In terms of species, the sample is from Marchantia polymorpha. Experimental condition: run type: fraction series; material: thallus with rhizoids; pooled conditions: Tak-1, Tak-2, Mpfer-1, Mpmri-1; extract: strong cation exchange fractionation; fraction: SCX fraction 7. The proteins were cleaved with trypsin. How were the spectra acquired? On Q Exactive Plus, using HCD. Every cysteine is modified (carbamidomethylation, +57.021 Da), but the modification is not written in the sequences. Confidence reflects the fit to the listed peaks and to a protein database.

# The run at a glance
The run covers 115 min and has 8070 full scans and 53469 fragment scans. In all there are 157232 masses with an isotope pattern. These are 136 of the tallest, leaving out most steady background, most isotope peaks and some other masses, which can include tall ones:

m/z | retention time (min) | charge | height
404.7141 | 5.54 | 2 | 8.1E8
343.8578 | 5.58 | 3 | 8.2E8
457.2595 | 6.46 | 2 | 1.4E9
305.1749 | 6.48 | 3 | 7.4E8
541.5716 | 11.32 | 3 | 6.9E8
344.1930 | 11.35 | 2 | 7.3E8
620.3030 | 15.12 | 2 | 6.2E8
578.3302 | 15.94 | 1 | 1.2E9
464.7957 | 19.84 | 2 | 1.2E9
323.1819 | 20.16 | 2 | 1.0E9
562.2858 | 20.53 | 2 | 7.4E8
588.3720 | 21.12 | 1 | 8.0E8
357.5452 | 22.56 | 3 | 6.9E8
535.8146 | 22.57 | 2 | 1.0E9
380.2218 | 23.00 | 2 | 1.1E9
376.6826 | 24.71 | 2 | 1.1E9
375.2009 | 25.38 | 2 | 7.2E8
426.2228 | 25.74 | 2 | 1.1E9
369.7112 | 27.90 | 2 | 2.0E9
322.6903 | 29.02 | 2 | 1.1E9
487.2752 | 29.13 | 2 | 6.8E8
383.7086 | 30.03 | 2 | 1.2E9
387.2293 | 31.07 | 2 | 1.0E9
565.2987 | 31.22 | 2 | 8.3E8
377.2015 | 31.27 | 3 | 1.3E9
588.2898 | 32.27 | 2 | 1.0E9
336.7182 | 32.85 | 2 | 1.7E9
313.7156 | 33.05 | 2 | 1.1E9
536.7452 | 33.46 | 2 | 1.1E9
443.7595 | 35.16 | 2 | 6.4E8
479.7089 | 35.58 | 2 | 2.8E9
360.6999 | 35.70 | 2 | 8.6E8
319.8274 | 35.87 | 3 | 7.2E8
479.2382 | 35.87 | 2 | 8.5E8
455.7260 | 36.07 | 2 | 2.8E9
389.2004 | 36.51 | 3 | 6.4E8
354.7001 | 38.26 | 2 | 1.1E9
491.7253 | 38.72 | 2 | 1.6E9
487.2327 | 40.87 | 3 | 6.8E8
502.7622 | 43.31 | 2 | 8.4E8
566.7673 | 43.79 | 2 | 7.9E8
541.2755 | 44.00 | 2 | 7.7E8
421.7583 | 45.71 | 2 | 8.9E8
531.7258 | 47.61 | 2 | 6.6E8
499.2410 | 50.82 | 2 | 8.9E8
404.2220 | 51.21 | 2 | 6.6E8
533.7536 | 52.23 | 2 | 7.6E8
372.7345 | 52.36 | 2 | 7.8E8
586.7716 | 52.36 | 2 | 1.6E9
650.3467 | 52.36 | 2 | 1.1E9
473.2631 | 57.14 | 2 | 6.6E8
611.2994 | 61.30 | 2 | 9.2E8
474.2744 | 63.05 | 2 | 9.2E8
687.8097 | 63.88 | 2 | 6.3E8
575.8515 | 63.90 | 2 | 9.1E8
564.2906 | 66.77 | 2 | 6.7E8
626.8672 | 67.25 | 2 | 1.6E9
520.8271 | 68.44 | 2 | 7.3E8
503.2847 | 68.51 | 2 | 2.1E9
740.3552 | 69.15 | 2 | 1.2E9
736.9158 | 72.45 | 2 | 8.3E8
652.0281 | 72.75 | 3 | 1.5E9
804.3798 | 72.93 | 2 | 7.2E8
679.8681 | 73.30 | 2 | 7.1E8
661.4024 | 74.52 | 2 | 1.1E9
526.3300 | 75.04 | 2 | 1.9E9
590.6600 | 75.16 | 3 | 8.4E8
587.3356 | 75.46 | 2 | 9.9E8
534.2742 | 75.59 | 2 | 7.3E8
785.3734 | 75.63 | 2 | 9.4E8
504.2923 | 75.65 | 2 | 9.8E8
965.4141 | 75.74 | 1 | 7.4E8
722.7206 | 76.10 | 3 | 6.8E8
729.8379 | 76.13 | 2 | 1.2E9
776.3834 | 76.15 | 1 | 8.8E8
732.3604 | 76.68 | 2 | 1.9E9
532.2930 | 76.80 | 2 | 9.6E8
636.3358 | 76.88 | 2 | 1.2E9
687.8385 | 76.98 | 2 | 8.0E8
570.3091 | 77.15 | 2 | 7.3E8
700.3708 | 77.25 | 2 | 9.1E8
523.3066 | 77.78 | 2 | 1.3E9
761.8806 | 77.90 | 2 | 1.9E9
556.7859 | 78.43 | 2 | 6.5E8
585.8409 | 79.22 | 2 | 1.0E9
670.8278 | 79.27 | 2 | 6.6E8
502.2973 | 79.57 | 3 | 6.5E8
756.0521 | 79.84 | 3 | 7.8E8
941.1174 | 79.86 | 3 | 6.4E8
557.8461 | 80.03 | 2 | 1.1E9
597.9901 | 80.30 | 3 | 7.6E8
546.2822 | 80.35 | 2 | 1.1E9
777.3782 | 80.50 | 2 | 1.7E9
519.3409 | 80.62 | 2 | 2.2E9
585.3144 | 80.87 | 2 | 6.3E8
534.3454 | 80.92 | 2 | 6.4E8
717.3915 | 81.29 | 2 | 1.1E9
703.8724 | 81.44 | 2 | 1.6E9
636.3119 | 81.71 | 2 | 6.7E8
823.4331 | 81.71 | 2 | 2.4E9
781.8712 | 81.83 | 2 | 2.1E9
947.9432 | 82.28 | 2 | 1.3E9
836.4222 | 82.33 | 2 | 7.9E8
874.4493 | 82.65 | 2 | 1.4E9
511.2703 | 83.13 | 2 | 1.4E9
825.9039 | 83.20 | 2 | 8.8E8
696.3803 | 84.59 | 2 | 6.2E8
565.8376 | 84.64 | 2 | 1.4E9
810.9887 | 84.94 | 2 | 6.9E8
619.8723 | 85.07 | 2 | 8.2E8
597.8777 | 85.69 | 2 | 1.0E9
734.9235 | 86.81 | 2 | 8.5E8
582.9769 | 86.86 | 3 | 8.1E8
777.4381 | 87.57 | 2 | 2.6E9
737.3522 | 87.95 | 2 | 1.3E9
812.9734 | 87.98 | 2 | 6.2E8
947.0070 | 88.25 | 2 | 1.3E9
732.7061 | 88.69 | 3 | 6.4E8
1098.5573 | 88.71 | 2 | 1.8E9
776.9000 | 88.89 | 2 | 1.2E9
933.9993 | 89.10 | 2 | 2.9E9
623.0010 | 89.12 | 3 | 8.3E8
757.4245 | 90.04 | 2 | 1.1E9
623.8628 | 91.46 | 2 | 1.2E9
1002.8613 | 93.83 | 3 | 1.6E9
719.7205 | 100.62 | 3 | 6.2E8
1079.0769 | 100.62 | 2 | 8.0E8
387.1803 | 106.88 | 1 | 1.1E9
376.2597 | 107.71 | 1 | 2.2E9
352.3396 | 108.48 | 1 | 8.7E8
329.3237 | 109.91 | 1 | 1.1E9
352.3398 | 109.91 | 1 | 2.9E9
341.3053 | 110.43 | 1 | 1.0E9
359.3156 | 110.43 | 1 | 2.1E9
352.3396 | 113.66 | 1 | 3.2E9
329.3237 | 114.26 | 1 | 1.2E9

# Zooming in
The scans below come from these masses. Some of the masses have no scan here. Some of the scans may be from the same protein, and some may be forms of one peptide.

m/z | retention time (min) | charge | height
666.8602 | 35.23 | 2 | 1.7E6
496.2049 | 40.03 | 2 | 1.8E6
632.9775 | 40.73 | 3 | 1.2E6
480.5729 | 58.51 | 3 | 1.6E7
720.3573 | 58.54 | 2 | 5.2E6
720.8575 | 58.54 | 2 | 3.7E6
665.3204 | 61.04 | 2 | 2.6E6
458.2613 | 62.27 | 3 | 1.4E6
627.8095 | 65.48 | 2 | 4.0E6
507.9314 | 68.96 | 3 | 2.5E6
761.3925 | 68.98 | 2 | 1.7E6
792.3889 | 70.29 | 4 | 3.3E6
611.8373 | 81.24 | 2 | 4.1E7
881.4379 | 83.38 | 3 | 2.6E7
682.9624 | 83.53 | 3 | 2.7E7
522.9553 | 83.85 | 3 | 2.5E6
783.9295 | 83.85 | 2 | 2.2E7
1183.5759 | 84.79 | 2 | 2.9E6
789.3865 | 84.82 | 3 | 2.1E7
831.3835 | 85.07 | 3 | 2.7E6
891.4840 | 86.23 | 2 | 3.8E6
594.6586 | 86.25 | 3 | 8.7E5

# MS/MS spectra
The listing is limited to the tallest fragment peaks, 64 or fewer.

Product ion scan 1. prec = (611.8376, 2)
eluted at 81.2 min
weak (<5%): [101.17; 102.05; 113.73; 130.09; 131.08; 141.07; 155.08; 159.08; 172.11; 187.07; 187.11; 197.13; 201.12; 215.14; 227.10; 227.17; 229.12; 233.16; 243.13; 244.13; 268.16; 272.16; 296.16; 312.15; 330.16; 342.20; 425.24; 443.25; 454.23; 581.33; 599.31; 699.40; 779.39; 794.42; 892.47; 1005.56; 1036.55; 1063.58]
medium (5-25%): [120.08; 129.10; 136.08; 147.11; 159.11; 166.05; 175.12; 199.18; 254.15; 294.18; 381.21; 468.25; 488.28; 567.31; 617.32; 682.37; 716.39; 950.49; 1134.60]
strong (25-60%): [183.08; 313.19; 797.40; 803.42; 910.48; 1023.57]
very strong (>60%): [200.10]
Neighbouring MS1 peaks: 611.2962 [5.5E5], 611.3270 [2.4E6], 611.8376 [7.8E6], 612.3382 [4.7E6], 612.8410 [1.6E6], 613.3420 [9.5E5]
What it could be:
1) AQLLDTISSFK (secure)
Assigned peaks:
ion	m/z
immonium F	120.08
y1-H2O	129.10
y1-NH3	130.09
y1	147.11
a2	172.11
b2-NH3	183.08
internal-TI-H2O	197.13
internal-LL-CO	199.18
b2	200.10
internal-IS	201.12
internal-TI	215.14
internal-LL	227.17
internal-LD	229.12
y2	294.18
b3-NH3	296.16
internal-LDT-H2O	312.15
b3	313.19
internal-LDT	330.16
internal-LLD	342.20
y3	381.21
y4	468.25
y10-H2O++	567.31
y5	581.33
y6	682.37
y7-H2O	779.39
y7	797.40
y8-H2O	892.47
y8	910.48
y9-H2O	1005.56
y9	1023.57
y10-NH3	1134.60

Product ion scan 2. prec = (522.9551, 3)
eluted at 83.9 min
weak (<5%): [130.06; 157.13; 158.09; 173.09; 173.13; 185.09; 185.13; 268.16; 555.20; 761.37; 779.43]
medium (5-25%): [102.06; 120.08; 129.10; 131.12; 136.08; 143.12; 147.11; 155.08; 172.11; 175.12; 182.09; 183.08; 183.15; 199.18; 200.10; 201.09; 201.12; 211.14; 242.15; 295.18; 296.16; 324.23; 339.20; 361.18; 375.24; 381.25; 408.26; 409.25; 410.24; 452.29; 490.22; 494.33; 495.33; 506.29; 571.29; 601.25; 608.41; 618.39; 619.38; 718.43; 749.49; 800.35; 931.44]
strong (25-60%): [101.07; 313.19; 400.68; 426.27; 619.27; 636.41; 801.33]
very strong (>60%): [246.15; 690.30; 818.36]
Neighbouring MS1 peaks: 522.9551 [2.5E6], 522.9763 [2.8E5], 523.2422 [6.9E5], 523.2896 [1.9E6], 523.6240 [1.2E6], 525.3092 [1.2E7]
What it could be:
1) QAILPLIQAEEDAR (secure)
Assigned peaks:
ion	m/z
a1	101.07
immonium E	102.06
internal-AI-CO	157.13
y1-NH3	158.09
a2	172.11
internal-AE-CO	173.09
y1	175.12
b2-H2O	182.09
b2-NH3	183.08
internal-LP-CO	183.15
internal-AI	185.13
b2	200.10
internal-AE	201.09
internal-LP	211.14
internal-IQ	242.15
y2	246.15
b3-H2O	295.18
b3-NH3	296.16
b3	313.19
internal-ILP	324.23
y3	361.18
y7-H2O++	400.68
b4-H2O	408.26
b4-NH3	409.25
b4	426.27
internal-PLIQ	452.29
y4	490.22
b5-NH3	506.29
y10++	571.29
y5-H2O	601.25
a6	608.41
b6-H2O	618.39
y5	619.27
b6-NH3	619.38
b6	636.41
y6	690.30
b7	749.49
y7-H2O	800.35
y7-NH3	801.33
y7	818.36
y8	931.44

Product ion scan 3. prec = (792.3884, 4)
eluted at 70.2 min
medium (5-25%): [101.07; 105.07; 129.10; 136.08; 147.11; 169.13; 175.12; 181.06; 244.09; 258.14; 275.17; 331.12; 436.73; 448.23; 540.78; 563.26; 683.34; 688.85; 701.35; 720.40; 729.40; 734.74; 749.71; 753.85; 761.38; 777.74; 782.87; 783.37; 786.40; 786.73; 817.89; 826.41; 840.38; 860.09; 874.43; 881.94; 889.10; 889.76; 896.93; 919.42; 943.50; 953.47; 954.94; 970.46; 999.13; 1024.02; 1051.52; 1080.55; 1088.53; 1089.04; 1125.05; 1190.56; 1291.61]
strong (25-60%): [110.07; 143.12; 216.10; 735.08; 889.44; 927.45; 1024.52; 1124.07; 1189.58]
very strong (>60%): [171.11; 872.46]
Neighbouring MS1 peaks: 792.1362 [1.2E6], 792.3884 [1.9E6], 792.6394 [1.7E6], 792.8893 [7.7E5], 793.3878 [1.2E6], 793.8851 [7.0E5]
What it could be:
1) VASQDSTVMAEGGAVKEEPAQHAPLVDCIR at M+1 (secure)
Assigned peaks:
ion	m/z
immonium Q	101.07
immonium H	110.07
a2	143.12
b2	171.11
y1	175.12
internal-SQ	216.10
internal-QD	244.09
b3	258.14
internal-SQD	331.12
y7++	436.73
y3	448.23
y9++	540.78
y4	563.26
y12++	688.85
y21+++	749.71
y14++	817.89
y23+++	826.41
y24+++	860.09
y7	872.46
y15++	881.94
y25+++	889.10
y25+++ isotope	889.44
b9	919.42
y26+++	927.45
y8	943.50
b20-H2O++	970.46
y28+++	999.13
y19++	1024.02
y19++ isotope	1024.52
y9	1080.55
y20++	1088.53
y20++ isotope	1089.04
y21++	1124.07
y22++	1189.58

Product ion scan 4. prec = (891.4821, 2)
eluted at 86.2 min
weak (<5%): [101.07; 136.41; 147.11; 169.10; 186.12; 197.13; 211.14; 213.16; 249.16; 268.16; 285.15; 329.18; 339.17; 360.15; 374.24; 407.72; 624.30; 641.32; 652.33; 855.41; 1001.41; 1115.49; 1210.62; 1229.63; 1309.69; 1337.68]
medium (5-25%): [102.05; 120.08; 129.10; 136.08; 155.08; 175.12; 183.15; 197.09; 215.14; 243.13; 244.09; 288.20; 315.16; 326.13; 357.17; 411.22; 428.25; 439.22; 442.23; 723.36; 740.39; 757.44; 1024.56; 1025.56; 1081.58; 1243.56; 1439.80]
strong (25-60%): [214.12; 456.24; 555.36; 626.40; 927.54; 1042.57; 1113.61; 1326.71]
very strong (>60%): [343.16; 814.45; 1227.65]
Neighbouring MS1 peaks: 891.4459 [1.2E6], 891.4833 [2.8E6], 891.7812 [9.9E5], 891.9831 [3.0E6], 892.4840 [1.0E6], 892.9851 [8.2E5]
What it could be:
1) VNEIVNADLGMAPGLLR (secure)
Assigned peaks:
ion	m/z
immonium E	102.05
internal-PG	155.08
internal-AP	169.10
y1	175.12
a2	186.12
b2-NH3	197.09
internal-IV	213.16
b2	214.12
internal-EI-CO	215.14
internal-EI	243.13
internal-NE	244.09
internal-PGL	268.16
internal-VNA	285.15
y2	288.20
a3	315.16
b3-NH3	326.13
internal-NEI-H2O	339.17
b3	343.16
internal-NEI	357.17
a4	428.25
b4-NH3	439.22
b4	456.24
y5	555.36
y6	626.40
b6-NH3	652.33
b7-NH3	723.36
b7	740.39
y7	757.44
y8	814.45
b8	855.41
y9	927.54
y10-H2O	1024.56
y10-H2O isotope	1025.56
y10	1042.57
y11	1113.61
y12-NH3	1210.62
y12	1227.65
y13-NH3	1309.69
y13	1326.71
y14	1439.80

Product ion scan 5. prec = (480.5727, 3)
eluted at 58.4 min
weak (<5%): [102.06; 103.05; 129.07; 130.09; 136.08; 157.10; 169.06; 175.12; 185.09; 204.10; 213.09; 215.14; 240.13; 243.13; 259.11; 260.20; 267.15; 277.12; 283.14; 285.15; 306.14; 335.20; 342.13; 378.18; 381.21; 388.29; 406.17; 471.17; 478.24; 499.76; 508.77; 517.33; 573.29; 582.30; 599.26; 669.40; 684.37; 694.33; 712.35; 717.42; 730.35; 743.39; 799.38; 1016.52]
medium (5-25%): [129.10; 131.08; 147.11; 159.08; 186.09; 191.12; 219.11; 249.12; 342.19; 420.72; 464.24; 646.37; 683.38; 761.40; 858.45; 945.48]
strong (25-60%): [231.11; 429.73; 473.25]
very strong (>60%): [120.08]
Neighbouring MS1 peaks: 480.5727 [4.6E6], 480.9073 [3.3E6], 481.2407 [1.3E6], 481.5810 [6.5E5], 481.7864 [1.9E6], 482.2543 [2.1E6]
What it could be:
1) EFFASPDEEKLK (secure)
Assigned peaks:
ion	m/z
a1	102.06
immonium F	120.08
y1-H2O	129.10
y1-NH3	130.09
internal-AS-CO	131.08
y1	147.11
internal-SP-CO	157.10
internal-AS	159.08
internal-SP	185.09
internal-FA-CO	191.12
internal-PD	213.09
internal-FA	219.11
a2	249.12
b2-H2O	259.11
y2	260.20
b2	277.12
internal-FAS	306.14
internal-PDE	342.13
y6++	381.21
y3	388.29
b3-H2O	406.17
y7-H2O++	420.72
y7++	429.73
y8-H2O++	464.24
internal-PDEE	471.17
y8++	473.25
y9-H2O++	499.76
y9++	508.77
y4	517.33
y10-H2O++	573.29
y10++	582.30
internal-PDEEK	599.26
y5	646.37
internal-PDEEKL	712.35
y6-H2O	743.39
y6	761.40
y7	858.45
y8	945.48
y9	1016.52

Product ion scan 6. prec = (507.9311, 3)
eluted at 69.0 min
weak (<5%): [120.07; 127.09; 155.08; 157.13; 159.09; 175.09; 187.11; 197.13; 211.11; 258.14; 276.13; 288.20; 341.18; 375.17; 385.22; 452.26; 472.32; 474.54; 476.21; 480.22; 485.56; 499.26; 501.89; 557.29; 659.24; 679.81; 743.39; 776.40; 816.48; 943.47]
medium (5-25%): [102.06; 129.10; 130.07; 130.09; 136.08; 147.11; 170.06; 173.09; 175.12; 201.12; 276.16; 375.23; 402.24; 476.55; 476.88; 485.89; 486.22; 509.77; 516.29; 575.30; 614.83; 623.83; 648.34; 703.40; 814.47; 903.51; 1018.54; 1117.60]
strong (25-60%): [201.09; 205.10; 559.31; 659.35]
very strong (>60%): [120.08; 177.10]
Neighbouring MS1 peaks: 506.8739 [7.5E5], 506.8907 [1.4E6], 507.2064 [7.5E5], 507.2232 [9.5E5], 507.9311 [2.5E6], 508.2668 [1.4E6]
What it could be:
1) GFAEVDSIKAEVEK (secure)
Assigned peaks:
ion	m/z
immonium E	102.06
immonium F	120.08
y1-H2O	129.10
y1-NH3	130.09
y1	147.11
internal-AE-CO	173.09
a2	177.10
internal-AE	201.09
internal-SI	201.12
b2	205.10
y2-H2O	258.14
b3	276.13
y2	276.16
y3	375.23
y8++	452.26
b10++	509.77
y5-H2O	557.29
y10++	559.31
y5	575.30
b12-H2O++	614.83
b12++	623.83
y12++	659.35
y6	703.40
y7	816.48
y8	903.51
b10	1018.54
y10	1117.60

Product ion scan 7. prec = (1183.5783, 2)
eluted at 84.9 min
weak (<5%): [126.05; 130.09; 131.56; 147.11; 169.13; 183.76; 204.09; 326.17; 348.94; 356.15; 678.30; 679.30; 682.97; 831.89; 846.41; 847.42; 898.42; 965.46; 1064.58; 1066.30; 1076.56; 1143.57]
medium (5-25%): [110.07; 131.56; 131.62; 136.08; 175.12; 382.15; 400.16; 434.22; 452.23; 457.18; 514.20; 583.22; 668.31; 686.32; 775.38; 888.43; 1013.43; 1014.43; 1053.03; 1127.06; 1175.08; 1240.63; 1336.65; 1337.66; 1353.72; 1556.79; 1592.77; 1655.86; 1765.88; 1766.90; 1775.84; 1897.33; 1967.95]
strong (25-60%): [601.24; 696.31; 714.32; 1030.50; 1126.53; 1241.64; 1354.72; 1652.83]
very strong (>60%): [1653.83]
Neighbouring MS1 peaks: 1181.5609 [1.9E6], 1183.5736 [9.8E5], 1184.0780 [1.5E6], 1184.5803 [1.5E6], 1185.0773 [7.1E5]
What it could be:
1) DFHGGSIPSDLPLPSAPGMTVDR (secure)
Assigned peaks:
ion	m/z
immonium H	110.07
y1	175.12
internal-DLP	326.17
b3-H2O	382.15
b3	400.16
b4	457.18
b5	514.20
b6-H2O	583.22
b6	601.24
b7-H2O	696.31
b7	714.32
y7	775.38
y8	846.41
y8 isotope	847.42
b10	1013.43
b10 isotope	1014.43
y10	1030.50
b11	1126.53
y11	1143.57
parent-NH3++	1175.08
y12	1240.63
b13	1336.65
b13 isotope	1337.66
y13	1353.72
y13 isotope	1354.72
y16	1652.83

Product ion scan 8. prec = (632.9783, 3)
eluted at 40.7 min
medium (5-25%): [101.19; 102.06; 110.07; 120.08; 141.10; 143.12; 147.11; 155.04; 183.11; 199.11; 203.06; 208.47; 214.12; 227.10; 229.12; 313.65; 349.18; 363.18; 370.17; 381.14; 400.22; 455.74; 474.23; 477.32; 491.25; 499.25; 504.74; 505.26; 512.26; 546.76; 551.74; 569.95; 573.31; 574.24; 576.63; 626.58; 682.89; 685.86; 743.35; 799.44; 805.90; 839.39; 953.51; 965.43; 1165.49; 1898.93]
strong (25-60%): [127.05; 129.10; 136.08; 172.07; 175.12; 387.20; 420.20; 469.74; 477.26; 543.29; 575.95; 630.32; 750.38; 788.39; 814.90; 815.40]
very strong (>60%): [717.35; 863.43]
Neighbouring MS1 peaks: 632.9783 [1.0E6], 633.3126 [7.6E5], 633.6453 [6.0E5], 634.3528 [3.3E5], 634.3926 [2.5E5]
What it could be:
1) GNPEENRVNVASSGVPDR (secure)
Assigned peaks:
ion	m/z
immonium E	102.06
b2-NH3	155.04
b2	172.07
y1	175.12
internal-PE-CO	199.11
internal-VN	214.12
internal-PE	227.10
y3-NH3	370.17
b4-NH3	381.14
y3	387.20
y5	543.29
b10-NH3++	546.76
y16+++	575.95
y6	630.32
y13++	685.86
y7	717.35
y14++	750.38
y8	788.39
y15-H2O++	805.90
y15++	814.90
y16++	863.43

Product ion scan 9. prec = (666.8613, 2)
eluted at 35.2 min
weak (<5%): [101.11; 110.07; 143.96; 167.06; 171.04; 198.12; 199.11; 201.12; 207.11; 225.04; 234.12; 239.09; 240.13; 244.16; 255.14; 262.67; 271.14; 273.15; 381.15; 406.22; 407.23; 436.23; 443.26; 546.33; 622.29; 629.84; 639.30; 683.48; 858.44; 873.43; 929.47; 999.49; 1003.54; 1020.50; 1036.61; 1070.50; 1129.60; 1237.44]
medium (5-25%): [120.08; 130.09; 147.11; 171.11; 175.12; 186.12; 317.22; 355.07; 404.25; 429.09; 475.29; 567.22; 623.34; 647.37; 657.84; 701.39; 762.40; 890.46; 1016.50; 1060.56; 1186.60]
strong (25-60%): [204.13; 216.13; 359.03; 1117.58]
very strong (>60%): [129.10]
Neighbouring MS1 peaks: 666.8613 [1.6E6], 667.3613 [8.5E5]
What it could be:
1) SKGGLQDTAASLGK (secure)
Assigned peaks:
ion	m/z
immonium K	101.11
y1-H2O	129.10
y1-NH3	130.09
y1	147.11
internal-GL	171.11
y2-H2O	186.12
b2-H2O	198.12
b2-NH3	199.11
internal-SL	201.12
y2	204.13
b2	216.13
b3-H2O	255.14
b3	273.15
y3	317.22
y4	404.25
b5	443.26
y5	475.29
y6	546.33
y13++	623.34
y7	647.37
parent-H2O++	657.84
y8	762.40
b9	858.44
y9-NH3	873.43
y9	890.46
b10	929.47
b11-NH3	999.49
y10	1003.54
b11	1016.50
y11	1060.56
y12	1117.58
b12	1129.60
b13	1186.60

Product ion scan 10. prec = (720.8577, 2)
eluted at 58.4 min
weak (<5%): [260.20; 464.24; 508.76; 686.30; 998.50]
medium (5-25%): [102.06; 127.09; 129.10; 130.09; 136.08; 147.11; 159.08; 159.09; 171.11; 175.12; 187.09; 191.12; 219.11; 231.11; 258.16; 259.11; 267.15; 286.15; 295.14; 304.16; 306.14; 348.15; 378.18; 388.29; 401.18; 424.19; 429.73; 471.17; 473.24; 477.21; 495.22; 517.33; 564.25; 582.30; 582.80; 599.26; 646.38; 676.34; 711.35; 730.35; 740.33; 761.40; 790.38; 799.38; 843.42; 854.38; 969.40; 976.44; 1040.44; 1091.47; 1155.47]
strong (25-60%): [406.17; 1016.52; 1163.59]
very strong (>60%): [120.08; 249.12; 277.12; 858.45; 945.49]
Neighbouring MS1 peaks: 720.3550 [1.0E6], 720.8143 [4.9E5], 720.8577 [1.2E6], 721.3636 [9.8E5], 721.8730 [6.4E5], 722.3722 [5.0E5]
What it could be:
1) EFFASPDEEKLK at M+1 (secure)
Assigned peaks:
ion	m/z
a1	102.06
immonium F	120.08
y1-H2O	129.10
y1-NH3	130.09
y1	147.11
internal-AS	159.08
internal-FA-CO	191.12
internal-FA	219.11
a2	249.12
b2-H2O	259.11
y2	260.20
internal-FF-CO	267.15
b2	277.12
internal-FF	295.14
internal-FAS	306.14
y3	388.29
b3-H2O	406.17
b3	424.19
y7++	429.73
y8-H2O++	464.24
internal-PDEE	471.17
y8++	473.24
b4-H2O	477.21
b4	495.22
y9++	508.76
y4	517.33
b5-H2O	564.25
y10++	582.30
internal-PDEEK	599.26
y5	646.38
parent-H2O++	711.35
y6	761.40
y7	858.45
y8	945.49
y9	1016.52
y10	1163.59

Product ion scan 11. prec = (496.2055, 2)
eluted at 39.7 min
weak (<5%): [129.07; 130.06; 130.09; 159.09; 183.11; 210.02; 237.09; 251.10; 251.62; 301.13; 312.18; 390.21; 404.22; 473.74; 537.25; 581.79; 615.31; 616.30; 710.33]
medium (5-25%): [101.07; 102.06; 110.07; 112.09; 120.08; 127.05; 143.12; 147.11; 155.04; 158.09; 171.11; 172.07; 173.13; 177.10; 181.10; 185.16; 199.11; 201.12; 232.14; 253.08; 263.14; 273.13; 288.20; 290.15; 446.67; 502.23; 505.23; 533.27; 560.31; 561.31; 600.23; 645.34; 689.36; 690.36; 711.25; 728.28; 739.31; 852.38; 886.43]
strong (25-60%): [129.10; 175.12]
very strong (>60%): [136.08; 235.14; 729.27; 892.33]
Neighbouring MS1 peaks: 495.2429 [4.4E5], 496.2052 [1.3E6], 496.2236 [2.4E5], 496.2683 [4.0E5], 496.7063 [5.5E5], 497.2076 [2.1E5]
What it could be: unknown

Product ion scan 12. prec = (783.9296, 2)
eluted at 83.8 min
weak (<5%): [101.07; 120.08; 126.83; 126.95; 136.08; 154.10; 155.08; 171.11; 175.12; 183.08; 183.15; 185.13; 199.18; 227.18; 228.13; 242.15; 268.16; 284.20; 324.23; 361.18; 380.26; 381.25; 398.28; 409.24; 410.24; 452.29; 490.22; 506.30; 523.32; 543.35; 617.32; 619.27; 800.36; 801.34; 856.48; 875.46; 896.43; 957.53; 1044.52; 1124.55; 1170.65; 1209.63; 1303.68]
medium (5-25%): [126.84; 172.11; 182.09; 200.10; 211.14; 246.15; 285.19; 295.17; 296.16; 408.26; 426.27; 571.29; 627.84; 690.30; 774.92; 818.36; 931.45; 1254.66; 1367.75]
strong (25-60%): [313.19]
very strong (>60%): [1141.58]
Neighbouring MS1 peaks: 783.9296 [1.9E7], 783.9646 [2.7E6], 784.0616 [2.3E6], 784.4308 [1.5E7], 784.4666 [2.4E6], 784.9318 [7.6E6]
The same neutral mass as scan 2, in a different charge state and at about the same time. Recurring here: that scan's y2, y3, y4, y5, y6, y7, y8 and y10++.
What it could be:
1) QAILPLIQAEEDAR (secure)
Assigned peaks:
ion	m/z
a1	101.07
a2	172.11
y1	175.12
b2-H2O	182.09
b2-NH3	183.08
internal-LP-CO	183.15
internal-AI	185.13
internal-IL-CO	199.18
b2	200.10
internal-LP	211.14
internal-IL	227.18
internal-IQ	242.15
y2	246.15
a3	285.19
b3-H2O	295.17
b3-NH3	296.16
b3	313.19
internal-ILP	324.23
y3	361.18
a4	398.28
b4-H2O	408.26
b4-NH3	409.24
b4	426.27
internal-PLIQ	452.29
y4	490.22
b5-NH3	506.30
b5	523.32
y10++	571.29
y5	619.27
y11++	627.84
y6	690.30
parent-H2O++	774.92
y7-H2O	800.36
y7-NH3	801.34
y7	818.36
y8	931.45
y9	1044.52
y10-NH3	1124.55
y10	1141.58
y11	1254.66
b12-H2O	1303.68
y12	1367.75
Apparently also in the isolation window: LGLLNVTAGANPVSIK (2+), giving b2 171.11, b3 284.20, y5 543.35, y9 856.48, y10 957.53, y12 1170.65

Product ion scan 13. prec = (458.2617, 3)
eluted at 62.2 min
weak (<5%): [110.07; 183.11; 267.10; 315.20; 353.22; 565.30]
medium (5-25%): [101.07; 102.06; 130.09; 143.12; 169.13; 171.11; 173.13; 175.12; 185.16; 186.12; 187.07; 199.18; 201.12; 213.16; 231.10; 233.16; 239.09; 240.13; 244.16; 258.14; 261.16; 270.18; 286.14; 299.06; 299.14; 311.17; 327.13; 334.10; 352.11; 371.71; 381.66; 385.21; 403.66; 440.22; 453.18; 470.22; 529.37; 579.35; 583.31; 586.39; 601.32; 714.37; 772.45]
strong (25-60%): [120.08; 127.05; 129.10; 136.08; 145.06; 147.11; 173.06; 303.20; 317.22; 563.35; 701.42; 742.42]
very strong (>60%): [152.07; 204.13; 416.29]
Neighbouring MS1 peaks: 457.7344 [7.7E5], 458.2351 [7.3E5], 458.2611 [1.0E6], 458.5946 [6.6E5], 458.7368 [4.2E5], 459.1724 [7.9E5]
What it could be:
1) EKTELADGLVLGK (secure)
Assigned peaks:
ion	m/z
a1	102.06
y1-H2O	129.10
y1-NH3	130.09
y1	147.11
y2-H2O	186.12
y2	204.13
b2-H2O	240.13
b2	258.14
internal-GLV	270.18
internal-DGL	286.14
y3	317.22
internal-DGLV	385.21
y4	416.29
b4-H2O	470.22
y5	529.37
b5-H2O	583.31
y6	586.39
b5	601.32
y7	701.42
y8	772.45

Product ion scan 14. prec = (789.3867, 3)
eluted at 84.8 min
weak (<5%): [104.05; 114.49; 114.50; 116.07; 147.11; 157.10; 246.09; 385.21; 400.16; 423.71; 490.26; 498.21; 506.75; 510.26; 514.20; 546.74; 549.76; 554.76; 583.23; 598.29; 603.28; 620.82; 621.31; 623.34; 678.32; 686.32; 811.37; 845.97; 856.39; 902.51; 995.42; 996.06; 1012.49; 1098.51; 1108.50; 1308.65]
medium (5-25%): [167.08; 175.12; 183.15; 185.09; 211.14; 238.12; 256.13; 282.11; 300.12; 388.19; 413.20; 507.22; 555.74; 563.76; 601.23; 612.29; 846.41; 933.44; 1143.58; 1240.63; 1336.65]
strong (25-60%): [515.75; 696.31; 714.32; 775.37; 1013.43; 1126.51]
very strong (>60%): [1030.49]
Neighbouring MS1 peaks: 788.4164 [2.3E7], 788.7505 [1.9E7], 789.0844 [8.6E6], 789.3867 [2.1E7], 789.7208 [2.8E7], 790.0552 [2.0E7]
Same neutral mass as scan 7, at another charge and at about the same time. Shared peaks include scan 7's b11, b13, y1, y7, y8, y10, y11 and y12.
What it could be:
1) DFHGGSIPSDLPLPSAPGMTVDR (secure)
Assigned peaks:
ion	m/z
immonium M	104.05
internal-PS-CO	157.10
internal-PS-H2O	167.08
y1	175.12
internal-IP-CO	183.15
internal-PS	185.09
internal-IP	211.14
internal-PSA-H2O	238.12
internal-PSA	256.13
internal-PSD-H2O	282.11
internal-PSD	300.12
y7++	388.19
b3	400.16
internal-IPSD	413.20
y8++	423.71
y4	490.26
b10-H2O++	498.21
y10-H2O++	506.75
b10++	507.22
b5	514.20
y10++	515.75
b11-H2O++	554.76
b11++	563.76
b6-H2O	583.23
b6	601.23
b12-H2O++	603.28
b12++	612.29
y12++	620.82
y12++ isotope	621.31
y6	678.32
a7	686.32
b7-H2O	696.31
b7	714.32
y7	775.37
b8	811.37
y8	846.41
y9	933.44
b10-H2O	995.42
y10-H2O	1012.49
b10	1013.43
y10	1030.49
b11-H2O	1108.50
b11	1126.51
y11	1143.58
y12	1240.63
a13	1308.65
b13	1336.65

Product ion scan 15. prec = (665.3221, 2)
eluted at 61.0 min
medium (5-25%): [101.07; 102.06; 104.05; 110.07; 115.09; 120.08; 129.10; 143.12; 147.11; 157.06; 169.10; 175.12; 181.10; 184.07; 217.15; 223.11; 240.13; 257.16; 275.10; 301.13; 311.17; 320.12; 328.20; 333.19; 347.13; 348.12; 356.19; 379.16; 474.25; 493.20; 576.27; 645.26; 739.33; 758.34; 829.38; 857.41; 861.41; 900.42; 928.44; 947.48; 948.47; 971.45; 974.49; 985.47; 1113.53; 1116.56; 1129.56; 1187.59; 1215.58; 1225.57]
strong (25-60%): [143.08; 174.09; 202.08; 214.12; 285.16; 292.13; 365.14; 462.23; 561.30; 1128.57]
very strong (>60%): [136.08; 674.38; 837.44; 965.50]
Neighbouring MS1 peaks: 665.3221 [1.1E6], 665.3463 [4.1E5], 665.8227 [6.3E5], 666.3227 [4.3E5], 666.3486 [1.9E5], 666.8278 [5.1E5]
What it could be:
1) NSYQYLVESAR (probable)
Assigned peaks:
ion	m/z
immonium Q	101.07
immonium E	102.06
immonium Y	136.08
a2	174.09
y1	175.12
b2-H2O	184.07
b2	202.08
internal-YQ	292.13
y3	333.19
b3-H2O	347.13
b3-NH3	348.12
b3	365.14
internal-SYQ	379.16
y4	462.23
y8-H2O++	474.25
b4	493.20
y5	561.30
y6	674.38
y7	837.44
y8-H2O	947.48
y8-NH3	948.47
y8	965.50
y9	1128.57
Apparently also in the isolation window: AAAAAISEHYQVV (2+), giving b2 143.08, b3 214.12, y2 217.15, b4 285.16, b5 356.19, y7 861.41, y8 974.49, b10 985.47, b11 1113.53, y10 1116.56

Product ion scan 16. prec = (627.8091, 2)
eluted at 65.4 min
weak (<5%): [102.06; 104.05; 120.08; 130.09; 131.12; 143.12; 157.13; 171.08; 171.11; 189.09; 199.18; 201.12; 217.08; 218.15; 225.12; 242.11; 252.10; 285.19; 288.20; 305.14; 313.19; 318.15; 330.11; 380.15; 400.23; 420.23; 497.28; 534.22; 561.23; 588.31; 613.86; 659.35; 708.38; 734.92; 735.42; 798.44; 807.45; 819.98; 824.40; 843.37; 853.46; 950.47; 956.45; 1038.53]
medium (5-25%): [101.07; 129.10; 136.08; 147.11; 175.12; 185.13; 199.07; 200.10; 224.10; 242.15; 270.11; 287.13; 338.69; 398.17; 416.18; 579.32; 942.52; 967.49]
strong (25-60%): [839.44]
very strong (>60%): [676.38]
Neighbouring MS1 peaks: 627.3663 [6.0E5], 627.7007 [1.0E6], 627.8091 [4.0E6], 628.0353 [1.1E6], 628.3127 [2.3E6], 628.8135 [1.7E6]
What it could be:
1) ESAQYPGSFLR (secure)
Assigned peaks:
ion	m/z
immonium Q	101.07
a1	102.06
immonium F	120.08
immonium Y	136.08
y1	175.12
a2	189.09
b2-H2O	199.07
internal-AQ	200.10
b2	217.08
internal-PGS-H2O	224.10
internal-PGS	242.11
b3-H2O	270.11
internal-SAQ	287.13
y2	288.20
internal-YPG	318.15
y6++	338.69
b4-H2O	398.17
b4	416.18
y7++	420.23
b5-H2O	561.23
y5	579.32
y6-NH3	659.35
y6	676.38
y7	839.44
y8-NH3	950.47
y8	967.49
y9	1038.53

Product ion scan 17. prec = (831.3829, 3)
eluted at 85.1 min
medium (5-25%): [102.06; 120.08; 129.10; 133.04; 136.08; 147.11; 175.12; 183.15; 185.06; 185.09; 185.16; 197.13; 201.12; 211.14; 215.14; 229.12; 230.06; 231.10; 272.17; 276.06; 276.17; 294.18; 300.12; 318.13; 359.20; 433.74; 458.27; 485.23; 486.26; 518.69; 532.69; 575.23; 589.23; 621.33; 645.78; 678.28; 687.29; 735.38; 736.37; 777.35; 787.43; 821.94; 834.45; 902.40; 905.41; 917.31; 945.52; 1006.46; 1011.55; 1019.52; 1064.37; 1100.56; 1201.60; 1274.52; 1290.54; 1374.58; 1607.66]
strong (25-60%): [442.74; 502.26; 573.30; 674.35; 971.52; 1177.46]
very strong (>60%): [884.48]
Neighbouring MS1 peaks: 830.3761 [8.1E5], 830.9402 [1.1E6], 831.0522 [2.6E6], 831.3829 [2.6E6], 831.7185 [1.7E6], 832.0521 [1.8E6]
What it could be:
1) CDPEDHYFLLTESPLTAPETR at M+1 (probable)
Assigned peaks:
ion	m/z
immonium E	102.06
immonium F	120.08
a1	133.04
immonium Y	136.08
y1	175.12
internal-PL-CO	183.15
internal-SP	185.09
internal-LT-H2O	197.13
internal-PL	211.14
internal-LT	215.14
internal-TE	231.10
b2	276.06
y2	276.17
internal-TES-H2O	300.12
internal-TES	318.13
y8-H2O++	433.74
y8++	442.74
y4-NH3	485.23
y9++	486.26
y4	502.26
b8++	532.69
y5	573.30
b9++	589.23
b10++	645.78
y6	674.35
b11-H2O++	687.29
y7	787.43
y8	884.48
b7	917.31
y9	971.52
b8	1064.37
y10	1100.56
b9	1177.46
y11	1201.60
b10	1290.54
b13	1607.66

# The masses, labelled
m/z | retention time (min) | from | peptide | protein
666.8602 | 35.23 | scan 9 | SKGGLQDTAASLGK | Deubiquitinating enzyme MINDY-3/4 conserved domain-containing protein (A0A176VHR9)
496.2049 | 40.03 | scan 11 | no label | -
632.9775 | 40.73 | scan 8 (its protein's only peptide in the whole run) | GNPEENRVNVASSGVPDR | Phosphatidic acid phosphatase type 2/haloperoxidase domain-containing protein (A0A2R6VZX4) (rests on one peptide)
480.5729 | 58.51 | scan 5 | EFFASPDEEKLK | Fe2OG dioxygenase domain-containing protein (A0AAF6AZK9)
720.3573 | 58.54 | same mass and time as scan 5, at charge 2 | EFFASPDEEKLK | Fe2OG dioxygenase domain-containing protein (A0AAF6AZK9)
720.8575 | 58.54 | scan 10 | EFFASPDEEKLK at M+1 | Fe2OG dioxygenase domain-containing protein (A0AAF6AZK9)
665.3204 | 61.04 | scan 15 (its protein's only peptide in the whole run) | NSYQYLVESAR | COQ5 (rests on one peptide)
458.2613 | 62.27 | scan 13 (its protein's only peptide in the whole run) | EKTELADGLVLGK | AB hydrolase-1 domain-containing protein (A0A176VIV9) (rests on one peptide)
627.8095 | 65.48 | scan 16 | ESAQYPGSFLR | Peroxidase (A0A176WFE1)
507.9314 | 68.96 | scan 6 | GFAEVDSIKAEVEK | Peroxidase (A0A176WFE1)
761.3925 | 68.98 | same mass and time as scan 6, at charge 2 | GFAEVDSIKAEVEK | Peroxidase (A0A176WFE1)
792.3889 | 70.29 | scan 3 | VASQDSTVMAEGGAVKEEPAQHAPLVDCIR at M+1 | Deubiquitinating enzyme MINDY-3/4 conserved domain-containing protein (A0A176VHR9)
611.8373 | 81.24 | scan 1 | AQLLDTISSFK | Fe2OG dioxygenase domain-containing protein (A0AAF6AZK9)
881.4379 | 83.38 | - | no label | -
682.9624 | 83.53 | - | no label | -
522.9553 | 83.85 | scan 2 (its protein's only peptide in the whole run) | QAILPLIQAEEDAR | NADH dehydrogenase [ubiquinone] 1 alpha subcomplex subunit 13 (A0A176WBV0) (rests on one peptide)
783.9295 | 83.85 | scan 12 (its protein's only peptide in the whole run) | QAILPLIQAEEDAR | NADH dehydrogenase [ubiquinone] 1 alpha subcomplex subunit 13 (A0A176WBV0) (rests on one peptide)
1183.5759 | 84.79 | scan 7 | DFHGGSIPSDLPLPSAPGMTVDR | Uncharacterized protein (A0A176VGN8)
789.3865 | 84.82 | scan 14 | DFHGGSIPSDLPLPSAPGMTVDR | Uncharacterized protein (A0A176VGN8)
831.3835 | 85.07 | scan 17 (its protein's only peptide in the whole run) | CDPEDHYFLLTESPLTAPETR at M+1 | Actin-related protein 3 (A0AAF6B441) (rests on one peptide)
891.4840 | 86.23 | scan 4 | VNEIVNADLGMAPGLLR | Peroxidase (A0A176WFE1)
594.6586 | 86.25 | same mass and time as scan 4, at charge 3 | VNEIVNADLGMAPGLLR | Peroxidase (A0A176WFE1)

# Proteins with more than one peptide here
- Scans 1, 5 and 10: 2 peptides of Fe2OG dioxygenase domain-containing protein (Mp_3g11110, A0AAF6AZK9). These scans cover residues 77-88 and 325-335 of its 369 residues.
- Scans 3 and 9: 2 peptides of Deubiquitinating enzyme MINDY-3/4 conserved domain-containing protein (AXG93_1040s1290, A0A176VHR9). These scans cover residues 768-781 and 832-861 of its 879 residues.
- Scans 4, 6 and 16: 3 peptides of Peroxidase (AXG93_4510s1290, A0A176WFE1). These scans cover residues 47-63, 100-113 and 285-295 of its 330 residues.